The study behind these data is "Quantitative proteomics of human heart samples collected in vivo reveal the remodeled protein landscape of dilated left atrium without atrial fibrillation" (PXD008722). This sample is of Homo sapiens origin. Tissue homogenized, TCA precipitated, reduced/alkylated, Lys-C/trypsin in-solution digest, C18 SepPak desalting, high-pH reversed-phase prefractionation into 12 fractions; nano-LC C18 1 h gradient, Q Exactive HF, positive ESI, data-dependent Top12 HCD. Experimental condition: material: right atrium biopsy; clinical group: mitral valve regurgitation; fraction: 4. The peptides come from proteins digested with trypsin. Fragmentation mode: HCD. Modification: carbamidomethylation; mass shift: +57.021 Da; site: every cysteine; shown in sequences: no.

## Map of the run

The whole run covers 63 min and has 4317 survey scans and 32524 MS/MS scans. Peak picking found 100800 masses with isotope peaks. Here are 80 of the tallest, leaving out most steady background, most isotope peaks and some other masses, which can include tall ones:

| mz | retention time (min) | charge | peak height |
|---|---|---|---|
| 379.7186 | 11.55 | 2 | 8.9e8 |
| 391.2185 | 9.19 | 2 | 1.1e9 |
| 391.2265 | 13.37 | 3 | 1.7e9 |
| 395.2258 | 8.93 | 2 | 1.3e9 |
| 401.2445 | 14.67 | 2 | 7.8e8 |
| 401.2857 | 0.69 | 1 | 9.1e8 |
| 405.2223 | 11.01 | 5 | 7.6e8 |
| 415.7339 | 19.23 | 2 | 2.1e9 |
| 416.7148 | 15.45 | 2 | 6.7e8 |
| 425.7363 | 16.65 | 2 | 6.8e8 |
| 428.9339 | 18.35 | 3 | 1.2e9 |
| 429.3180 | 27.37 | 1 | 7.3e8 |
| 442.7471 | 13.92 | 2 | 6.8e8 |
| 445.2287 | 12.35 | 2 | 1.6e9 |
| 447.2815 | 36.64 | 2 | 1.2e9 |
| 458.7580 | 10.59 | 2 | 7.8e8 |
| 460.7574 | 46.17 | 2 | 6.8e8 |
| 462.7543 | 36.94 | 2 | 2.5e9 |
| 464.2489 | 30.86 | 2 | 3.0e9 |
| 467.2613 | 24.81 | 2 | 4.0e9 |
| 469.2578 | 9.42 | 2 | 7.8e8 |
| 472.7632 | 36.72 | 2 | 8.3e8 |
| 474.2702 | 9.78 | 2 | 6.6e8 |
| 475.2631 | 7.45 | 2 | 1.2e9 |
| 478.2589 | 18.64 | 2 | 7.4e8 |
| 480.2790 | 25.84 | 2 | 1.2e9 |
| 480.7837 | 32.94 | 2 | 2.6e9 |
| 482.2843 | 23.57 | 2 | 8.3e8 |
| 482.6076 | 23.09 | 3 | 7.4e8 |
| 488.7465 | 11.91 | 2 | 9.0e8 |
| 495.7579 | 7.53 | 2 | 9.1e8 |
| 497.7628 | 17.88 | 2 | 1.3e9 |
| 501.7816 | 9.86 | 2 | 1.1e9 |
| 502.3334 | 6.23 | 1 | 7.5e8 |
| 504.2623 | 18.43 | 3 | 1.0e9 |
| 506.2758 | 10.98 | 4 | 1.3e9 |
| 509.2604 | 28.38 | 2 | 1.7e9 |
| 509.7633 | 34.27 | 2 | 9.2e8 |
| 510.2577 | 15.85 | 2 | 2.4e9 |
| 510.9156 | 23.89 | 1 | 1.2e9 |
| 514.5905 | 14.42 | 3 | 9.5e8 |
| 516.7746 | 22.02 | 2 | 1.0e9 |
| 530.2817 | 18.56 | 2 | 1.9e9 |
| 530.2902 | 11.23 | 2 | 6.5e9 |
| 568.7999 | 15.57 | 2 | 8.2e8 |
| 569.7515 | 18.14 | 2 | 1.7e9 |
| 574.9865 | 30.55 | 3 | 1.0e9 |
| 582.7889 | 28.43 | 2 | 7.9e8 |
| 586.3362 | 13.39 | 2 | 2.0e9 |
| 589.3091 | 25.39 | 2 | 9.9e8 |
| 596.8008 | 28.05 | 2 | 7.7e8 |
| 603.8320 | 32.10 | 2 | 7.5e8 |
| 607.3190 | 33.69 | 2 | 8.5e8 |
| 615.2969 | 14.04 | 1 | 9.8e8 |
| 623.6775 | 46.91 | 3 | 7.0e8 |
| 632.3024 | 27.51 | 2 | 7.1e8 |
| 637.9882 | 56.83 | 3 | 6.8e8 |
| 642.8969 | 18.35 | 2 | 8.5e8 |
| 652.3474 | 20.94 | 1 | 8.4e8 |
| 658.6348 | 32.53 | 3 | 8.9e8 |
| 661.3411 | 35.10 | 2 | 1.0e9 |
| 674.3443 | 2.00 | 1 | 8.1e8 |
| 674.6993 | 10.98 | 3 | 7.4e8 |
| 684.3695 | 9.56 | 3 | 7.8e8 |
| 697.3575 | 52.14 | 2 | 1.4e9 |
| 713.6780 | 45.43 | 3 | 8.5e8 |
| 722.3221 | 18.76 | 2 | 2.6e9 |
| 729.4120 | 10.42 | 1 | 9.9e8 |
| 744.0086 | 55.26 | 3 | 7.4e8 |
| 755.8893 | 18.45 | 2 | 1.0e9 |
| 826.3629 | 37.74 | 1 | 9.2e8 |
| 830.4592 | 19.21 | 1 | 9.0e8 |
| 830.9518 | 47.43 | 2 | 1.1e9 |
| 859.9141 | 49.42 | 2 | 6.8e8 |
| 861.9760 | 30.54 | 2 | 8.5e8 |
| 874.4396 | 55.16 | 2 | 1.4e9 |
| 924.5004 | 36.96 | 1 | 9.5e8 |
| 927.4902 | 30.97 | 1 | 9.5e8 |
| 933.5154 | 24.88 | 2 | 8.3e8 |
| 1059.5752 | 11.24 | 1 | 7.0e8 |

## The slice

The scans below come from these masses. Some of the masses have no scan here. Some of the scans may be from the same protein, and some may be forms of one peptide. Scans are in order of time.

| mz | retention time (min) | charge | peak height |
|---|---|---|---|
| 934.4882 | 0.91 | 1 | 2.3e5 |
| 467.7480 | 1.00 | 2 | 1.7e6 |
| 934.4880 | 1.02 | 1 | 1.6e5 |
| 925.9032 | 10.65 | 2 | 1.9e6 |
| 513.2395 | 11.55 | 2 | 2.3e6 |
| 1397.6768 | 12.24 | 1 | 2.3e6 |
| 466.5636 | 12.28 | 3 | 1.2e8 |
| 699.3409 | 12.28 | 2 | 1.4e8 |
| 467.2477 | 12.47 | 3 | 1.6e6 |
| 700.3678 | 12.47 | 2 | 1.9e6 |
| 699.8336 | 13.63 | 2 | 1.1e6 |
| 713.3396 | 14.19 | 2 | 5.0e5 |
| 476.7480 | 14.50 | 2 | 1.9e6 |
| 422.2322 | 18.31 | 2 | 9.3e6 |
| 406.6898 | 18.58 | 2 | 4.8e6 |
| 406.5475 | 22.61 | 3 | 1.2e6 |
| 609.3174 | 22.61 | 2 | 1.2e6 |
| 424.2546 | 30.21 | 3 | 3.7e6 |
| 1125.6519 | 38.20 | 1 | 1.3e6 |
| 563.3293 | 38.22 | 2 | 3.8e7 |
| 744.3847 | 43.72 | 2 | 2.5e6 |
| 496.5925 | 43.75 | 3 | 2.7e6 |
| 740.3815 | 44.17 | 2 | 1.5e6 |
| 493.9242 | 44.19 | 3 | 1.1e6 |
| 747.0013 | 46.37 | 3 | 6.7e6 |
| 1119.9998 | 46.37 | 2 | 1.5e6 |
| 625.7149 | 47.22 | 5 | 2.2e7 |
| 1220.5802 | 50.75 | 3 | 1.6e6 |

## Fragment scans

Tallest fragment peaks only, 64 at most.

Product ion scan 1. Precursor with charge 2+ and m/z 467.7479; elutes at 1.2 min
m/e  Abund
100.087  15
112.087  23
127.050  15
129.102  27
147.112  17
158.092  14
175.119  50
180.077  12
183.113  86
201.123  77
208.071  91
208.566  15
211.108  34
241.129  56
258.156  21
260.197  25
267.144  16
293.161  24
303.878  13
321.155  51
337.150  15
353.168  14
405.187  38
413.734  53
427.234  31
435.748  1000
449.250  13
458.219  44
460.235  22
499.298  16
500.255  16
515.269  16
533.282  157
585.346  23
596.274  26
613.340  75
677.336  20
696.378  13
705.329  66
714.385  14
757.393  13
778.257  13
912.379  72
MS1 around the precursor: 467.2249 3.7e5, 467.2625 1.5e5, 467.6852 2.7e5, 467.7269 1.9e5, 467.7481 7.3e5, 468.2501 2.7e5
Best match: TRIQNM(ox)R
Est. probability: 90%
Fragment matches: parent-CH4SO++ = 435.748, b(5)+ = 613.340, b(2)-NH3+ = 241.129, y(1)+ = 175.119, a(5)+ = 585.346, R-NH3 immonium = 112.087, b(2)+ = 258.156, y(5)+ = 677.336, y(4)-CH4SO+ = 500.255, b(4)+ = 499.298, y(1)-NH3+ = 158.092, b(6)-CH4SO+ = 696.378

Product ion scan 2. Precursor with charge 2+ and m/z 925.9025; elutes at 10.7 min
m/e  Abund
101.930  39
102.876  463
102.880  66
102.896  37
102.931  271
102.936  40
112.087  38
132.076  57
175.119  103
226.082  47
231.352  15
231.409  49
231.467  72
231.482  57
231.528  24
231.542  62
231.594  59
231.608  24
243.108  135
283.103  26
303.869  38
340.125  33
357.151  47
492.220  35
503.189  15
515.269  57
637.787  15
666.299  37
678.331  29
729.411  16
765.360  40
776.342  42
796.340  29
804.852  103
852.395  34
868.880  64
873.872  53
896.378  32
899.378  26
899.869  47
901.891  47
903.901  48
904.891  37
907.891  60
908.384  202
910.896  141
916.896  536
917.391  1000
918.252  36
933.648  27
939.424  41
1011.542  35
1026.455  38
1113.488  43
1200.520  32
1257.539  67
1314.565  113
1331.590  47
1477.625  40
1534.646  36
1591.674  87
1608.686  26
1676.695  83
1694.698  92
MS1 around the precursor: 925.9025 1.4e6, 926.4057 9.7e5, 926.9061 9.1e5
Best match: NQGGYGGSSSSSSYGSGRR
Est. probability: 90%
Fragment matches: parent-NH3++ = 917.391, parent-H2O++ = 916.896, b(2)+ = 243.108, y(14)-NH3+ = 1314.565, y(17)++ = 804.852, y(1)+ = 175.119, y(17)-NH3+ = 1591.674, b(18)+ = 1676.695, y(13)-NH3+ = 1257.539, y(18)++ = 868.880, y(5)-NH3+ = 515.269, b(2)-NH3+ = 226.082, y(14)+ = 1331.590, b(4)+ = 357.151, y(11)-NH3+ = 1113.488, y(16)++ = 776.342, y(9)-NH3+ = 939.424, y(15)-NH3+ = 1477.625, y(7)-NH3+ = 765.360, R-NH3 immonium = 112.087, y(10)-NH3+ = 1026.455, y(14)++ = 666.299, y(16)-NH3+ = 1534.646, y(8)-NH3+ = 852.395, b(4)-NH3+ = 340.125, y(12)-NH3+ = 1200.520, y(17)-NH3++ = 796.340, y(6)-NH3+ = 678.331, b(3)-NH3+ = 283.103, y(17)+ = 1608.686, b(5)-NH3+ = 503.189, y(13)++ = 637.787

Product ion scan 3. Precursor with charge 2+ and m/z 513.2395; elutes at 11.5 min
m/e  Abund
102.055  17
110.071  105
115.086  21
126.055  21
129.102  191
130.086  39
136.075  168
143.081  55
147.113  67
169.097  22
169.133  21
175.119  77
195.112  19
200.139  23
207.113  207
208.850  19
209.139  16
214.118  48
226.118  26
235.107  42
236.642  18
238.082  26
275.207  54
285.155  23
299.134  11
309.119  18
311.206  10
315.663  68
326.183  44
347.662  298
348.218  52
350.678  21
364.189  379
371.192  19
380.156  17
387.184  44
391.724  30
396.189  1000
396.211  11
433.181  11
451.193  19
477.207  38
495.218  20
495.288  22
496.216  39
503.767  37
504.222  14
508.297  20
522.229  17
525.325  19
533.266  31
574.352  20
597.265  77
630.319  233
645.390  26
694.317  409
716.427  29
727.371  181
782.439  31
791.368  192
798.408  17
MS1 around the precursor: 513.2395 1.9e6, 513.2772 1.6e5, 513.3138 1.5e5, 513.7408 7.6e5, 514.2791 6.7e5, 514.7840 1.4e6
Best match: AYPPTSM(ox)SR
Est. probability: 95%
Fragment matches: y(7)++ = 396.189, y(6)+ = 694.317, y(7)-CH4SO++ = 364.189, y(6)++ = 347.662, y(6)-CH4SO+ = 630.319, a(2)+ = 207.113, y(7)+ = 791.368, y(7)-CH4SO+ = 727.371, Y immonium = 136.075, y(1)+ = 175.119, y(5)+ = 597.265, y(6)-CH4SO++ = 315.663, y(7)-H2O++ = 387.184, b(2)+ = 235.107, y(4)+ = 496.216, y(5)-CH4SO+ = 533.266, internal-PP = 195.112, y(5)++ = 299.134

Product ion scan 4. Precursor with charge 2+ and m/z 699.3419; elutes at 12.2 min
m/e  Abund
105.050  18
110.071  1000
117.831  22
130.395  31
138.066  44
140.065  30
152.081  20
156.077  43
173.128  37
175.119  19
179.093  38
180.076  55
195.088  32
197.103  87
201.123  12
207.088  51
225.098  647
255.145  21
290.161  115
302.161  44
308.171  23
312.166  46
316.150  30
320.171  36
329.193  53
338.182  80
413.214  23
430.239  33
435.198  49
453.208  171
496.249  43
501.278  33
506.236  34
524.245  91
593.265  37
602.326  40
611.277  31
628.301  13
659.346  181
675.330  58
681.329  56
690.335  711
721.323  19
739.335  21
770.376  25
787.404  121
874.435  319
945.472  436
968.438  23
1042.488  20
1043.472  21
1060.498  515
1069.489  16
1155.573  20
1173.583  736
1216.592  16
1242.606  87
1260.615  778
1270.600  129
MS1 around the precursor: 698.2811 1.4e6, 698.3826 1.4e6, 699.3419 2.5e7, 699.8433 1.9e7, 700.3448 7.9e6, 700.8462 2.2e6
Best match: HSLDASQGTATGPR
Est. probability: 99%
Fragment matches: H immonium = 110.071, y(13)+ = 1260.615, y(12)+ = 1173.583, parent-H2O++ = 690.335, b(2)+ = 225.098, y(11)+ = 1060.498, y(10)+ = 945.472, y(9)+ = 874.435, y(7)+ = 659.346, b(4)+ = 453.208, y(8)+ = 787.404, b(5)+ = 524.245, y(13)-H2O+ = 1242.606, a(2)+ = 197.103, b(3)+ = 338.182, y(3)+ = 329.193, b(2)-H2O+ = 207.088, b(4)-H2O+ = 435.198, y(3)-NH3+ = 312.166, a(5)+ = 496.249, y(6)+ = 602.326, internal-SL-CO = 173.128, b(6)-H2O+ = 593.265, b(3)-H2O+ = 320.171, b(5)-H2O+ = 506.236, y(5)+ = 501.278, y(4)+ = 430.239, b(6)+ = 611.277, internal-SLD = 316.150, y(8)-NH3+ = 770.376, b(10)+ = 968.438, y(4)-NH3+ = 413.214, y(2)-NH3+ = 255.145, b(7)+ = 739.335, y(11)-NH3+ = 1043.472, y(12)-H2O+ = 1155.573, y(11)-H2O+ = 1042.488, y(1)+ = 175.119, b(7)-H2O+ = 721.323, b(11)+ = 1069.489, internal-SL = 201.123

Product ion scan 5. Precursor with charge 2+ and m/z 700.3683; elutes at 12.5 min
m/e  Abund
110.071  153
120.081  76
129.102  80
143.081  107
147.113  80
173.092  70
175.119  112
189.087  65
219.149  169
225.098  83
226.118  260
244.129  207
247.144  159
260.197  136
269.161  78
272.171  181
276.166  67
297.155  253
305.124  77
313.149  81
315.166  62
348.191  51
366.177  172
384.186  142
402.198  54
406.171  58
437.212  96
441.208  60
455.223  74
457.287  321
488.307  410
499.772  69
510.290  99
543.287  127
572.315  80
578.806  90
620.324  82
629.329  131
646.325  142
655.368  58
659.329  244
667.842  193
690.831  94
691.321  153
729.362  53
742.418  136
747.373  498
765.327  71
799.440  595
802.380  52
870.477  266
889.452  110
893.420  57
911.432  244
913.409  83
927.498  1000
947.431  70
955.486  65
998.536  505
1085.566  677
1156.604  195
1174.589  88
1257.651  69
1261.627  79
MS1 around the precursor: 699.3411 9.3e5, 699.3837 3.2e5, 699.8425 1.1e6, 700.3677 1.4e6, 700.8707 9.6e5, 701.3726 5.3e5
Best match: AATASAGAGGIDGKPR
Est. probability: 99%
Fragment matches: y(10)+ = 927.498, y(12)+ = 1085.566, y(8)+ = 799.440, y(11)+ = 998.536, y(4)+ = 457.287, y(9)+ = 870.477, b(3)-H2O+ = 226.118, b(4)-H2O+ = 297.155, b(3)+ = 244.129, y(13)+ = 1156.604, y(2)+ = 272.171, b(5)-H2O+ = 384.186, y(7)+ = 742.418, y(14)++ = 629.329, y(12)++ = 543.287, y(1)+ = 175.119, b(2)+ = 143.081, y(13)++ = 578.806, y(14)-H2O++ = 620.324, y(5)+ = 572.315, b(6)-H2O+ = 455.223, internal-AT = 173.092, y(11)++ = 499.772, y(14)+ = 1257.651, b(4)+ = 315.166, b(5)+ = 402.198

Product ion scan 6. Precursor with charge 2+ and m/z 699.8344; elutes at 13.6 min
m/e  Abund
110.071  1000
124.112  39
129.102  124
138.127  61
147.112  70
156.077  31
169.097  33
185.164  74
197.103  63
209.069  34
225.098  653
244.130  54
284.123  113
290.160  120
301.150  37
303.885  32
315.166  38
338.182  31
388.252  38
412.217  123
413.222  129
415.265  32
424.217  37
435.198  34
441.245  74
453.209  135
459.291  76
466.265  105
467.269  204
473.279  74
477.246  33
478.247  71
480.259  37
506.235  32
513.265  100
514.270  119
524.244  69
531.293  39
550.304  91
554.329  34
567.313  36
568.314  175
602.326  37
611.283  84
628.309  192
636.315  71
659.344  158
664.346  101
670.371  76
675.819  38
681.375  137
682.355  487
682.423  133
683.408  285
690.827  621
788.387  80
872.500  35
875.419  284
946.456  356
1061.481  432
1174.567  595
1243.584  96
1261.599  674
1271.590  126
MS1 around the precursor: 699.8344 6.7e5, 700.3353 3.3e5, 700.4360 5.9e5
Compared with scan 4, the neutral mass is about 0.98 Da heavier. The peaks in common include that scan's b(2)+, b(3)+, b(4)+, b(5)+, b(6)+, y(6)+ and y(7)+. Moved by the same mass: that scan's y(8)+ to 788.387, y(9)+ to 875.419, y(10)+ to 946.456, y(11)+ to 1061.481, y(12)+ to 1174.567.
Best match: HSLDASQ(deam)GTATGPR
Est. probability: 99%
Fragment matches: H immonium = 110.071, y(13)+ = 1261.599, b(2)+ = 225.098, parent-H2O++ = 690.827, y(12)+ = 1174.567, y(11)+ = 1061.481, y(10)+ = 946.456, y(9)+ = 875.419, y(7)+ = 659.344, b(4)+ = 453.209, y(13)-H2O+ = 1243.584, b(6)+ = 611.283, y(8)+ = 788.387, b(5)+ = 524.244, a(2)+ = 197.103, y(6)+ = 602.326, b(4)-H2O+ = 435.198, b(5)-H2O+ = 506.235, b(3)+ = 338.182

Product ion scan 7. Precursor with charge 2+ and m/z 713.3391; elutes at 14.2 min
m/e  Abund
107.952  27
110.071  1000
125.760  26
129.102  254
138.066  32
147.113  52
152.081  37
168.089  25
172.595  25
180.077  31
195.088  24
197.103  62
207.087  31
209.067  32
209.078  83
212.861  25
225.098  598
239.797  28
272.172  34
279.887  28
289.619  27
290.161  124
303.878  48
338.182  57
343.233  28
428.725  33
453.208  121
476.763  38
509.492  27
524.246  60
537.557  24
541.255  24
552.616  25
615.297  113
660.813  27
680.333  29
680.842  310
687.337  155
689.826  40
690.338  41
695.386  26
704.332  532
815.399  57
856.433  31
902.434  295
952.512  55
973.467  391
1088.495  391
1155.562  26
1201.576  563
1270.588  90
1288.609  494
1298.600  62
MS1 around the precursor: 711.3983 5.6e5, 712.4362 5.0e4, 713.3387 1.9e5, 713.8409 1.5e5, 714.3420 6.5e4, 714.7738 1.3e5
Best match: HSLDASQGTAT(fo)GPR
Est. probability: 45%
Lower-ranked matches: HSLDASQGT(fo)ATGPR (prob. 45%); anything else (prob. 10%)
Fragment matches (best match): H immonium = 110.071, b(2)+ = 225.098, y(12)+ = 1201.576, parent-H2O++ = 704.332, y(13)+ = 1288.609, y(11)+ = 1088.495, y(10)+ = 973.467, y(9)+ = 902.434, y(7)+ = 687.337, b(4)+ = 453.208, y(13)-H2O+ = 1270.588, a(2)+ = 197.103, b(5)+ = 524.246, y(8)+ = 815.399, b(3)+ = 338.182, y(2)+ = 272.172, b(2)-H2O+ = 207.087

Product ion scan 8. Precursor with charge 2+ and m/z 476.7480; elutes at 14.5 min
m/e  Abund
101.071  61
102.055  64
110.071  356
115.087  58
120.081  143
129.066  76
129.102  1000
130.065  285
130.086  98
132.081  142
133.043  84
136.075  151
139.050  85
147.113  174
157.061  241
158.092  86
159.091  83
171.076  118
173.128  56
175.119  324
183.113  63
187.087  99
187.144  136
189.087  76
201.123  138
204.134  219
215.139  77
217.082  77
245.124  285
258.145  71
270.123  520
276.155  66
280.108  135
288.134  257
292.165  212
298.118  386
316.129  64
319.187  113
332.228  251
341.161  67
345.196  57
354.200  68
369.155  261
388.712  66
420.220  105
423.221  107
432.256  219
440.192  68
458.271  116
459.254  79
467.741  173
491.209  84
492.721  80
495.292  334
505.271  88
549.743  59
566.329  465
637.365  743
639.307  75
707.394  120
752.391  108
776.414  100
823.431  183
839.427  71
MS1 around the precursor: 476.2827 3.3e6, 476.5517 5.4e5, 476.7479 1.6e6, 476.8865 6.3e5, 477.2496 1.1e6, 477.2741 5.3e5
Best match: EWAAYKGK
Est. probability: 99%
Fragment matches: y(1)-H2O+ = 129.102, y(6)+ = 637.365, y(5)+ = 566.329, b(2)-H2O+ = 298.118, y(4)+ = 495.292, b(3)-H2O+ = 369.155, a(2)+ = 288.134, y(3)+ = 332.228, y(2)+ = 204.134, y(1)+ = 147.113, parent-H2O++ = 467.741, Y immonium = 136.075, y(6)++ = 319.187, internal-AYKG = 420.220, y(1)-NH3+ = 130.086, W immonium = 159.091, b(4)-H2O+ = 440.192, a(1)+ = 102.055, b(2)+ = 316.129

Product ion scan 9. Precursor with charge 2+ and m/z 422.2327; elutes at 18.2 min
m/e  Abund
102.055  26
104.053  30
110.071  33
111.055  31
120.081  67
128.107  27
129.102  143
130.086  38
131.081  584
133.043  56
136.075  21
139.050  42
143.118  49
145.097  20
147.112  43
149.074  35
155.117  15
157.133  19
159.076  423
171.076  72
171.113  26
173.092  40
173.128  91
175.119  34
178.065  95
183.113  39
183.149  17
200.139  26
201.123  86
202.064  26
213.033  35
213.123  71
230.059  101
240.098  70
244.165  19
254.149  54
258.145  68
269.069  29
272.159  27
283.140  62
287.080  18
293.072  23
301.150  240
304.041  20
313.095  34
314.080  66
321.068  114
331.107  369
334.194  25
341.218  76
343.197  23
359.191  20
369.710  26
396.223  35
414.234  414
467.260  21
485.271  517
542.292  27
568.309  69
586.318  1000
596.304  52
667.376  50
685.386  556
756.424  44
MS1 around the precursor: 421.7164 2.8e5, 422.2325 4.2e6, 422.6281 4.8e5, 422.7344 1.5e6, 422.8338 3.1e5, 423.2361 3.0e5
Best match: SLGTQP(ox)PK
Est. probability: 40%
Lower-ranked matches: anything else (prob. 60%)
Fragment matches: y(5)+ = 586.318, y(4)+ = 485.271, y(1)-H2O+ = 129.102, a(2)+ = 173.128, b(2)+ = 201.123, y(5)-H2O+ = 568.309, b(3)+ = 258.145, internal-LGT-H2O = 254.149, y(7)+ = 756.424, y(1)+ = 147.112, b(2)-H2O+ = 183.113, y(1)-NH3+ = 130.086, internal-LGT = 272.159, y(7)-H2O++ = 369.710, y(4)-H2O+ = 467.260, b(4)+ = 359.191, y(2)+ = 244.165

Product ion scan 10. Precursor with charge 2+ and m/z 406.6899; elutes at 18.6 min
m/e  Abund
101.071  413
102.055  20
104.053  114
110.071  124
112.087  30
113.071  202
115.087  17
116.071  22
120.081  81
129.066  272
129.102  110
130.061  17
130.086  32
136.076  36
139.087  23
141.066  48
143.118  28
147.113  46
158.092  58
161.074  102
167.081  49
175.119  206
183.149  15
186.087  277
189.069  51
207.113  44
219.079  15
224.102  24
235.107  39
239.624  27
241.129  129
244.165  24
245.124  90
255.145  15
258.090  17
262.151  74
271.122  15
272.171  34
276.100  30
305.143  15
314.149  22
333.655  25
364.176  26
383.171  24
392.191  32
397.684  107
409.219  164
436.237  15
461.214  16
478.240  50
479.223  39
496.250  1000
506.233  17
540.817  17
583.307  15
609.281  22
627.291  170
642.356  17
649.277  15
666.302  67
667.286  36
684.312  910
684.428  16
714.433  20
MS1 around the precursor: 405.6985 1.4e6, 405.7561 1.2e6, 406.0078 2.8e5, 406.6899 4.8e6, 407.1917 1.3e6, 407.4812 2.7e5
Best match: GAGMSFSR
Est. probability: 99%
Fragment matches: y(4)+ = 496.250, y(6)+ = 684.312, a(2)+ = 101.071, b(3)+ = 186.087, b(2)+ = 129.066, y(1)+ = 175.119, y(5)+ = 627.291, y(3)+ = 409.219, M immonium = 104.053, parent-H2O++ = 397.684, internal-GM-CO = 161.074, y(2)-NH3+ = 245.124, F immonium = 120.081, y(2)+ = 262.151, y(6)-H2O+ = 666.302, a(3)+ = 158.092, internal-GM = 189.069, y(4)-H2O+ = 478.240, internal-SF-CO = 207.113, y(4)-NH3+ = 479.223, internal-SF = 235.107, y(6)-NH3+ = 667.286, y(3)-NH3+ = 392.191, R-NH3 immonium = 112.087, internal-GMS = 276.100, y(4)-H2O++ = 239.624, y(6)-H2O++ = 333.655, y(5)++ = 314.149, y(5)-H2O+ = 609.281, internal-GMS-H2O = 258.090, y(5)-H2O++ = 305.143, internal-MS = 219.079

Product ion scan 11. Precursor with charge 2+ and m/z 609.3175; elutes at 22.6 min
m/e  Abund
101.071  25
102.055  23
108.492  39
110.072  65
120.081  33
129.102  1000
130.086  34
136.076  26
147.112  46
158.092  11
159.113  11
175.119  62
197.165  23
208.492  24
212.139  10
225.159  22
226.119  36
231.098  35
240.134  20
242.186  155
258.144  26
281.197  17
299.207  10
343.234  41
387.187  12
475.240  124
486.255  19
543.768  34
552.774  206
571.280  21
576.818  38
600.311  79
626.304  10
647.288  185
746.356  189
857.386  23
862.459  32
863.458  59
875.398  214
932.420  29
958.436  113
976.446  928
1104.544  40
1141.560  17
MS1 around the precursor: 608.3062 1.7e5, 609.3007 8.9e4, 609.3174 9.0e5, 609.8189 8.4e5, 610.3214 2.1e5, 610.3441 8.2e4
Best match: IKTEVGDNWR
Est. probability: 99%
Fragment matches: y(8)+ = 976.446, y(7)+ = 875.398, y(9)++ = 552.774, y(6)+ = 746.356, y(5)+ = 647.288, b(2)+ = 242.186, y(3)+ = 475.240, y(8)-H2O+ = 958.436, parent-H2O++ = 600.311, y(1)+ = 175.119, b(3)+ = 343.234, y(9)+ = 1104.544, internal-TE = 231.098, y(9)-H2O++ = 543.768, y(7)-H2O+ = 857.386, E immonium = 102.055, b(2)-NH3+ = 225.159, internal-TEVG = 387.187, y(1)-NH3+ = 158.092

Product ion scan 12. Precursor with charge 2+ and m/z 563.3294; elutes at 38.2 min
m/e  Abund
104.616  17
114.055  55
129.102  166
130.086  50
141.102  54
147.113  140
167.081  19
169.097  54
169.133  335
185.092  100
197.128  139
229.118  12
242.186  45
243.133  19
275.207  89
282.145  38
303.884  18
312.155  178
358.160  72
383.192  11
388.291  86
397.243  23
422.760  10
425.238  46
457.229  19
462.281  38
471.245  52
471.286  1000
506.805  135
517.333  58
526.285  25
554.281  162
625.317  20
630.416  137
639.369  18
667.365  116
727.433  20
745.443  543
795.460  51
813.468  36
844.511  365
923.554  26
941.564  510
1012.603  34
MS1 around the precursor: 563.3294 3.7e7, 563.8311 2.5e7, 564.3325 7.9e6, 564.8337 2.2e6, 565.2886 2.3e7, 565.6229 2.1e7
Best match: (ac)-AAPVDLELKK
Est. probability: 99%
Fragment matches: y(8)++ = 471.286, y(6)+ = 745.443, y(8)+ = 941.564, y(7)+ = 844.511, internal-PV-CO = 169.133, internal-PVD = 312.155, y(1)-H2O+ = 129.102, internal-PVDLE = 554.281, y(1)+ = 147.113, internal-PV = 197.128, y(5)+ = 630.416, y(9)++ = 506.805, internal-PVDLEL = 667.365, b(2)+ = 185.092, y(2)+ = 275.207, y(3)+ = 388.291, internal-DLE = 358.160, y(4)+ = 517.333, b(1)+ = 114.055, internal-AP = 169.097, internal-AP-CO = 141.102, internal-DLEL = 471.245, y(1)-NH3+ = 130.086, internal-PVDL = 425.238, internal-LK = 242.186, y(8)-H2O++ = 462.281, b(3)+ = 282.145, y(9)+ = 1012.603, y(8)-H2O+ = 923.554, y(6)-H2O+ = 727.433, internal-VDLE = 457.229, internal-LE = 243.133, b(2)-H2O+ = 167.081, internal-DL = 229.118, internal-APVD = 383.192, y(7)++ = 422.760

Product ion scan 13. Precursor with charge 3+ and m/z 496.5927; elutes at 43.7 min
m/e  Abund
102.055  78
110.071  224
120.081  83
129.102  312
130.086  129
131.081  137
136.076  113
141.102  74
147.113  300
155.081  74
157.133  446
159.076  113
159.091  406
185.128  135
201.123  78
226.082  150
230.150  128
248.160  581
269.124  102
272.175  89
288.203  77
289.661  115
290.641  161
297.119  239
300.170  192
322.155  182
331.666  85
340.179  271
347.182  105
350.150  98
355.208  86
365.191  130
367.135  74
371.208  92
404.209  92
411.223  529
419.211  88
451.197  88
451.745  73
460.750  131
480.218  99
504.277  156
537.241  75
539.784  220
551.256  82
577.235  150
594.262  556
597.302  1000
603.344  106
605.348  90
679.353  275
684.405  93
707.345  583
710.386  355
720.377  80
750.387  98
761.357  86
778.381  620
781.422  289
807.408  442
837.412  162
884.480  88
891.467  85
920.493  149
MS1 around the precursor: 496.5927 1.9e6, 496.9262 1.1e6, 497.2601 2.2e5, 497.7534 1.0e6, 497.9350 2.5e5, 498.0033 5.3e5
Best match: NLHGDGLAIWYTK
Est. probability: 99%
Fragment matches: y(4)+ = 597.302, b(8)+ = 778.381, b(7)+ = 707.345, y(2)+ = 248.160, b(6)+ = 594.262, y(3)+ = 411.223, internal-LA-CO = 157.133, W immonium = 159.091, y(5)+ = 710.386, y(1)-H2O+ = 129.102, y(1)+ = 147.113, y(6)+ = 781.422, a(7)+ = 679.353, H immonium = 110.071, internal-IW = 300.170, internal-WY-CO = 322.155, y(4)-NH3++ = 290.641, b(6)-NH3+ = 577.235, internal-LA = 185.128, b(3)+ = 365.191, y(1)-NH3+ = 130.086, y(2)-H2O+ = 230.150, Y immonium = 136.076, b(3)-H2O+ = 347.182, b(5)++ = 269.124, internal-WY = 350.150, a(8)+ = 750.387, internal-AIW = 371.208, internal-IW-CO = 272.175, internal-WYT = 451.197, b(8)-NH3+ = 761.357, b(9)+ = 891.467, b(5)+ = 537.241, internal-HGDG = 367.135

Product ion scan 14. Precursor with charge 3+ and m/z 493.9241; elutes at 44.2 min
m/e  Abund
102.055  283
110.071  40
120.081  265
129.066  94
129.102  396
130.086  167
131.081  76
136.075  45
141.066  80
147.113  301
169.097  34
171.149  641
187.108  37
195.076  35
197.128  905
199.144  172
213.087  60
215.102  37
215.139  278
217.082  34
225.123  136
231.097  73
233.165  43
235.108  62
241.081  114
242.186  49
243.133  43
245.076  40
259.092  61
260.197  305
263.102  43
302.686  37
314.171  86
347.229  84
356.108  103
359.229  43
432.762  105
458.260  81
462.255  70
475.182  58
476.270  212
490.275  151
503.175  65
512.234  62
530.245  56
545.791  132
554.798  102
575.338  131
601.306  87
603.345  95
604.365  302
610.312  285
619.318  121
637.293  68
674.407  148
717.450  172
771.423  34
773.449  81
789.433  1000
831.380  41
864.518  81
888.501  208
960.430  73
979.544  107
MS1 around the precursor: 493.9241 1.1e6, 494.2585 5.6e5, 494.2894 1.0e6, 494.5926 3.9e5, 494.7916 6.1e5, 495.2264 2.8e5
Best match: ELEEDFIKSELK
Est. probability: 99%
Fragment matches: y(1)-H2O+ = 129.102, y(2)+ = 260.197, y(5)+ = 604.365, y(1)+ = 147.113, y(10)-H2O++ = 610.312, a(1)+ = 102.055, a(2)+ = 215.139, F immonium = 120.081, y(4)+ = 476.270, y(6)+ = 717.450, y(1)-NH3+ = 130.086, y(8)++ = 490.275, b(2)-H2O+ = 225.123, y(9)-H2O++ = 545.791, y(10)++ = 619.318, y(8)+ = 979.544, y(7)++ = 432.762, y(9)++ = 554.798, y(4)-H2O+ = 458.260, y(7)+ = 864.518, y(2)-H2O+ = 242.186, b(2)+ = 243.133, y(6)++ = 359.229, y(5)++ = 302.686

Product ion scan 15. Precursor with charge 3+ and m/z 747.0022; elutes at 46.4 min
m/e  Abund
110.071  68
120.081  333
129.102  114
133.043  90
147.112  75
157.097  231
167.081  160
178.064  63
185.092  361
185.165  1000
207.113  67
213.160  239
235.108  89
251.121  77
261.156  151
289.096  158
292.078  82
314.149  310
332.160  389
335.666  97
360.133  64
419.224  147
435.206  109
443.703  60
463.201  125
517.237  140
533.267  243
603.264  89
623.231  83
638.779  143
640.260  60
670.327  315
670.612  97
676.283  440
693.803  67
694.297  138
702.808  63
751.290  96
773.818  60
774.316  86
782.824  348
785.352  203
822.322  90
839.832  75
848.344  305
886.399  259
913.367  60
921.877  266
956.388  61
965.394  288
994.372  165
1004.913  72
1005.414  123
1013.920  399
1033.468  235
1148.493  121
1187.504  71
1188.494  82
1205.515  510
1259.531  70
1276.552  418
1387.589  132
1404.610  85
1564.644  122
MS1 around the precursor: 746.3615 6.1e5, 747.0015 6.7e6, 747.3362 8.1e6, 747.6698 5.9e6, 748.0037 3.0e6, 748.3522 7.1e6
Best match: VIPSFMCQAGDFTN(deam)HNGTGGK
Est. probability: 99%
Fragment matches: a(2)+ = 185.165, y(12)+ = 1205.515, y(19)+++ = 676.283, y(13)+ = 1276.552, y(19)++ = 1013.920, internal-PSF = 332.160, internal-PS = 185.092, y(15)++ = 782.824, F immonium = 120.081, y(7)+ = 670.327, internal-PSF-H2O = 314.149, y(16)++ = 848.344, y(18)++ = 965.394, y(17)++ = 921.877, y(9)+ = 886.399, y(6)+ = 533.267, b(2)+ = 213.160, y(10)+ = 1033.468, internal-PS-CO = 157.097, y(8)+ = 785.352, internal-PS-H2O = 167.081, internal-CQ = 289.096, y(3)+ = 261.156, y(5)+ = 419.224, y(13)++ = 638.779, y(10)++ = 517.237, y(14)-NH3++ = 694.297, y(14)-NH3+ = 1387.589, internal-PSFM = 463.201, y(19)-NH3++ = 1005.414, y(15)+ = 1564.644, y(11)+ = 1148.493, y(1)-H2O+ = 129.102, y(7)++ = 335.666, internal-PSFMCQ = 751.290, C(cam) immonium = 133.043, y(12)++ = 603.264, internal-SF = 235.108, y(15)-NH3++ = 774.316, y(14)+ = 1404.610, internal-PSFMC = 623.231, internal-MC = 292.078, y(12)-NH3+ = 1188.494, y(1)+ = 147.112, y(16)-NH3++ = 839.832, y(19)-H2O++ = 1004.913, y(12)-H2O+ = 1187.504, y(13)-NH3+ = 1259.531, H immonium = 110.071, internal-SF-CO = 207.113, y(14)-H2O++ = 693.803, internal-CQA = 360.133, y(14)++ = 702.808, y(18)-H2O++ = 956.388, y(15)-H2O++ = 773.818, y(9)++ = 443.703, y(17)-NH3++ = 913.367

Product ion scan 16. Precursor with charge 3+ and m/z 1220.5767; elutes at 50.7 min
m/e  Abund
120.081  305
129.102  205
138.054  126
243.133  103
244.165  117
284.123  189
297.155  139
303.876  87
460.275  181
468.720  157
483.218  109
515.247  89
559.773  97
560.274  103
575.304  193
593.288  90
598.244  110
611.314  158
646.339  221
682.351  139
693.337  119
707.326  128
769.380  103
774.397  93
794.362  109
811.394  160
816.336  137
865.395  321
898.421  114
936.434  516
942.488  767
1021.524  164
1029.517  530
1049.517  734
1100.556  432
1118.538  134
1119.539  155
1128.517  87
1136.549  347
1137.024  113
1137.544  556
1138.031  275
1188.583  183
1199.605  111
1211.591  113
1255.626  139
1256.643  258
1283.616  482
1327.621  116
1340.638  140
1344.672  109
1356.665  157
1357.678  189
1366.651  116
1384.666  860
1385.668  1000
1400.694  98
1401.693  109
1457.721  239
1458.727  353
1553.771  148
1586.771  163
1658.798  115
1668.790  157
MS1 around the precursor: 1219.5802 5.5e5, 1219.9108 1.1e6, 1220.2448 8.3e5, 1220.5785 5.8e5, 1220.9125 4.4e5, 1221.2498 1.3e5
Best match: unknown

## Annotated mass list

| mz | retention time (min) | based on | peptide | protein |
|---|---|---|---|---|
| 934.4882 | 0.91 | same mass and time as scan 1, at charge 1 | TRIQNM(ox)R | SLC25A11 |
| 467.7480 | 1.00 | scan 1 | TRIQNM(ox)R | SLC25A11 |
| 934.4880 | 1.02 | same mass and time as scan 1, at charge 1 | TRIQNM(ox)R | SLC25A11 |
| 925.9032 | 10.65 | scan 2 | NQGGYGGSSSSSSYGSGRR | HNRNPA1 (or a close relative) |
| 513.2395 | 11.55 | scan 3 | AYPPTSM(ox)SR | NAXE |
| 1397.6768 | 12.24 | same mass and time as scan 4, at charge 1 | HSLDASQGTATGPR | PDHX |
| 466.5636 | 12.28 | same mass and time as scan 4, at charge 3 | HSLDASQGTATGPR | PDHX |
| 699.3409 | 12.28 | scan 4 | HSLDASQGTATGPR | PDHX |
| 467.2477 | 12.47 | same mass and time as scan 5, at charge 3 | AATASAGAGGIDGKPR | SLC25A11 |
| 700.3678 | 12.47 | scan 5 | AATASAGAGGIDGKPR | SLC25A11 |
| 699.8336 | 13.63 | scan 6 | HSLDASQ(deam)GTATGPR | PDHX |
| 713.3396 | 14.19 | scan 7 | HSLDASQGTAT(fo)GPR (site uncertain) | PDHX |
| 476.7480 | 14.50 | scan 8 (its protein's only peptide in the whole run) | EWAAYKGK | FAM120A (rests on one peptide) |
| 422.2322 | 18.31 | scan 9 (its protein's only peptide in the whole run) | SLGTQP(ox)PK (only a guess) | NOLC1, if the peptide is right (rests on one peptide) |
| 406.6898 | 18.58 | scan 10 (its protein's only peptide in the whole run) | GAGMSFSR | RNF123 (rests on one peptide) |
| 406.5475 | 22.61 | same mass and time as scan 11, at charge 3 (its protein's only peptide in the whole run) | IKTEVGDNWR | HOOK3 (rests on one peptide) |
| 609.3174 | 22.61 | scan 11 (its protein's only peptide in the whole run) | IKTEVGDNWR | HOOK3 (rests on one peptide) |
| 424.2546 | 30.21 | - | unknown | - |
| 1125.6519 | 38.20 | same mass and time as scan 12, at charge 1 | (ac)-AAPVDLELKK | PFDN1 |
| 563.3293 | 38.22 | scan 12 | (ac)-AAPVDLELKK | PFDN1 |
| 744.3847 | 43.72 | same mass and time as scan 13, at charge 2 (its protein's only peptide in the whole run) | NLHGDGLAIWYTK | LMAN2L (rests on one peptide) |
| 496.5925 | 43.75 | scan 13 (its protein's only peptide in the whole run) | NLHGDGLAIWYTK | LMAN2L (rests on one peptide) |
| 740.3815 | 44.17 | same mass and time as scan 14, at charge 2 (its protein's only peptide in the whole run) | ELEEDFIKSELK | COTL1 (rests on one peptide) |
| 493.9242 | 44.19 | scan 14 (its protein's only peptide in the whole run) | ELEEDFIKSELK | COTL1 (rests on one peptide) |
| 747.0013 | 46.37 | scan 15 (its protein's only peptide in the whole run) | VIPSFMCQAGDFTN(deam)HNGTGGK | PPIF (rests on one peptide) |
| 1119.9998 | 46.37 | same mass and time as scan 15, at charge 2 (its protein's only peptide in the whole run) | VIPSFMCQAGDFTN(deam)HNGTGGK | PPIF (rests on one peptide) |
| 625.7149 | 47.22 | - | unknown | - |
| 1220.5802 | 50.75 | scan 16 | unknown | - |

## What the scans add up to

- Scans 1 and 5: 2 peptides of Mitochondrial 2-oxoglutarate/malate carrier protein (SLC25A11, Q02978). These scans cover residues 2-17 and 245-251 of its 314 residues.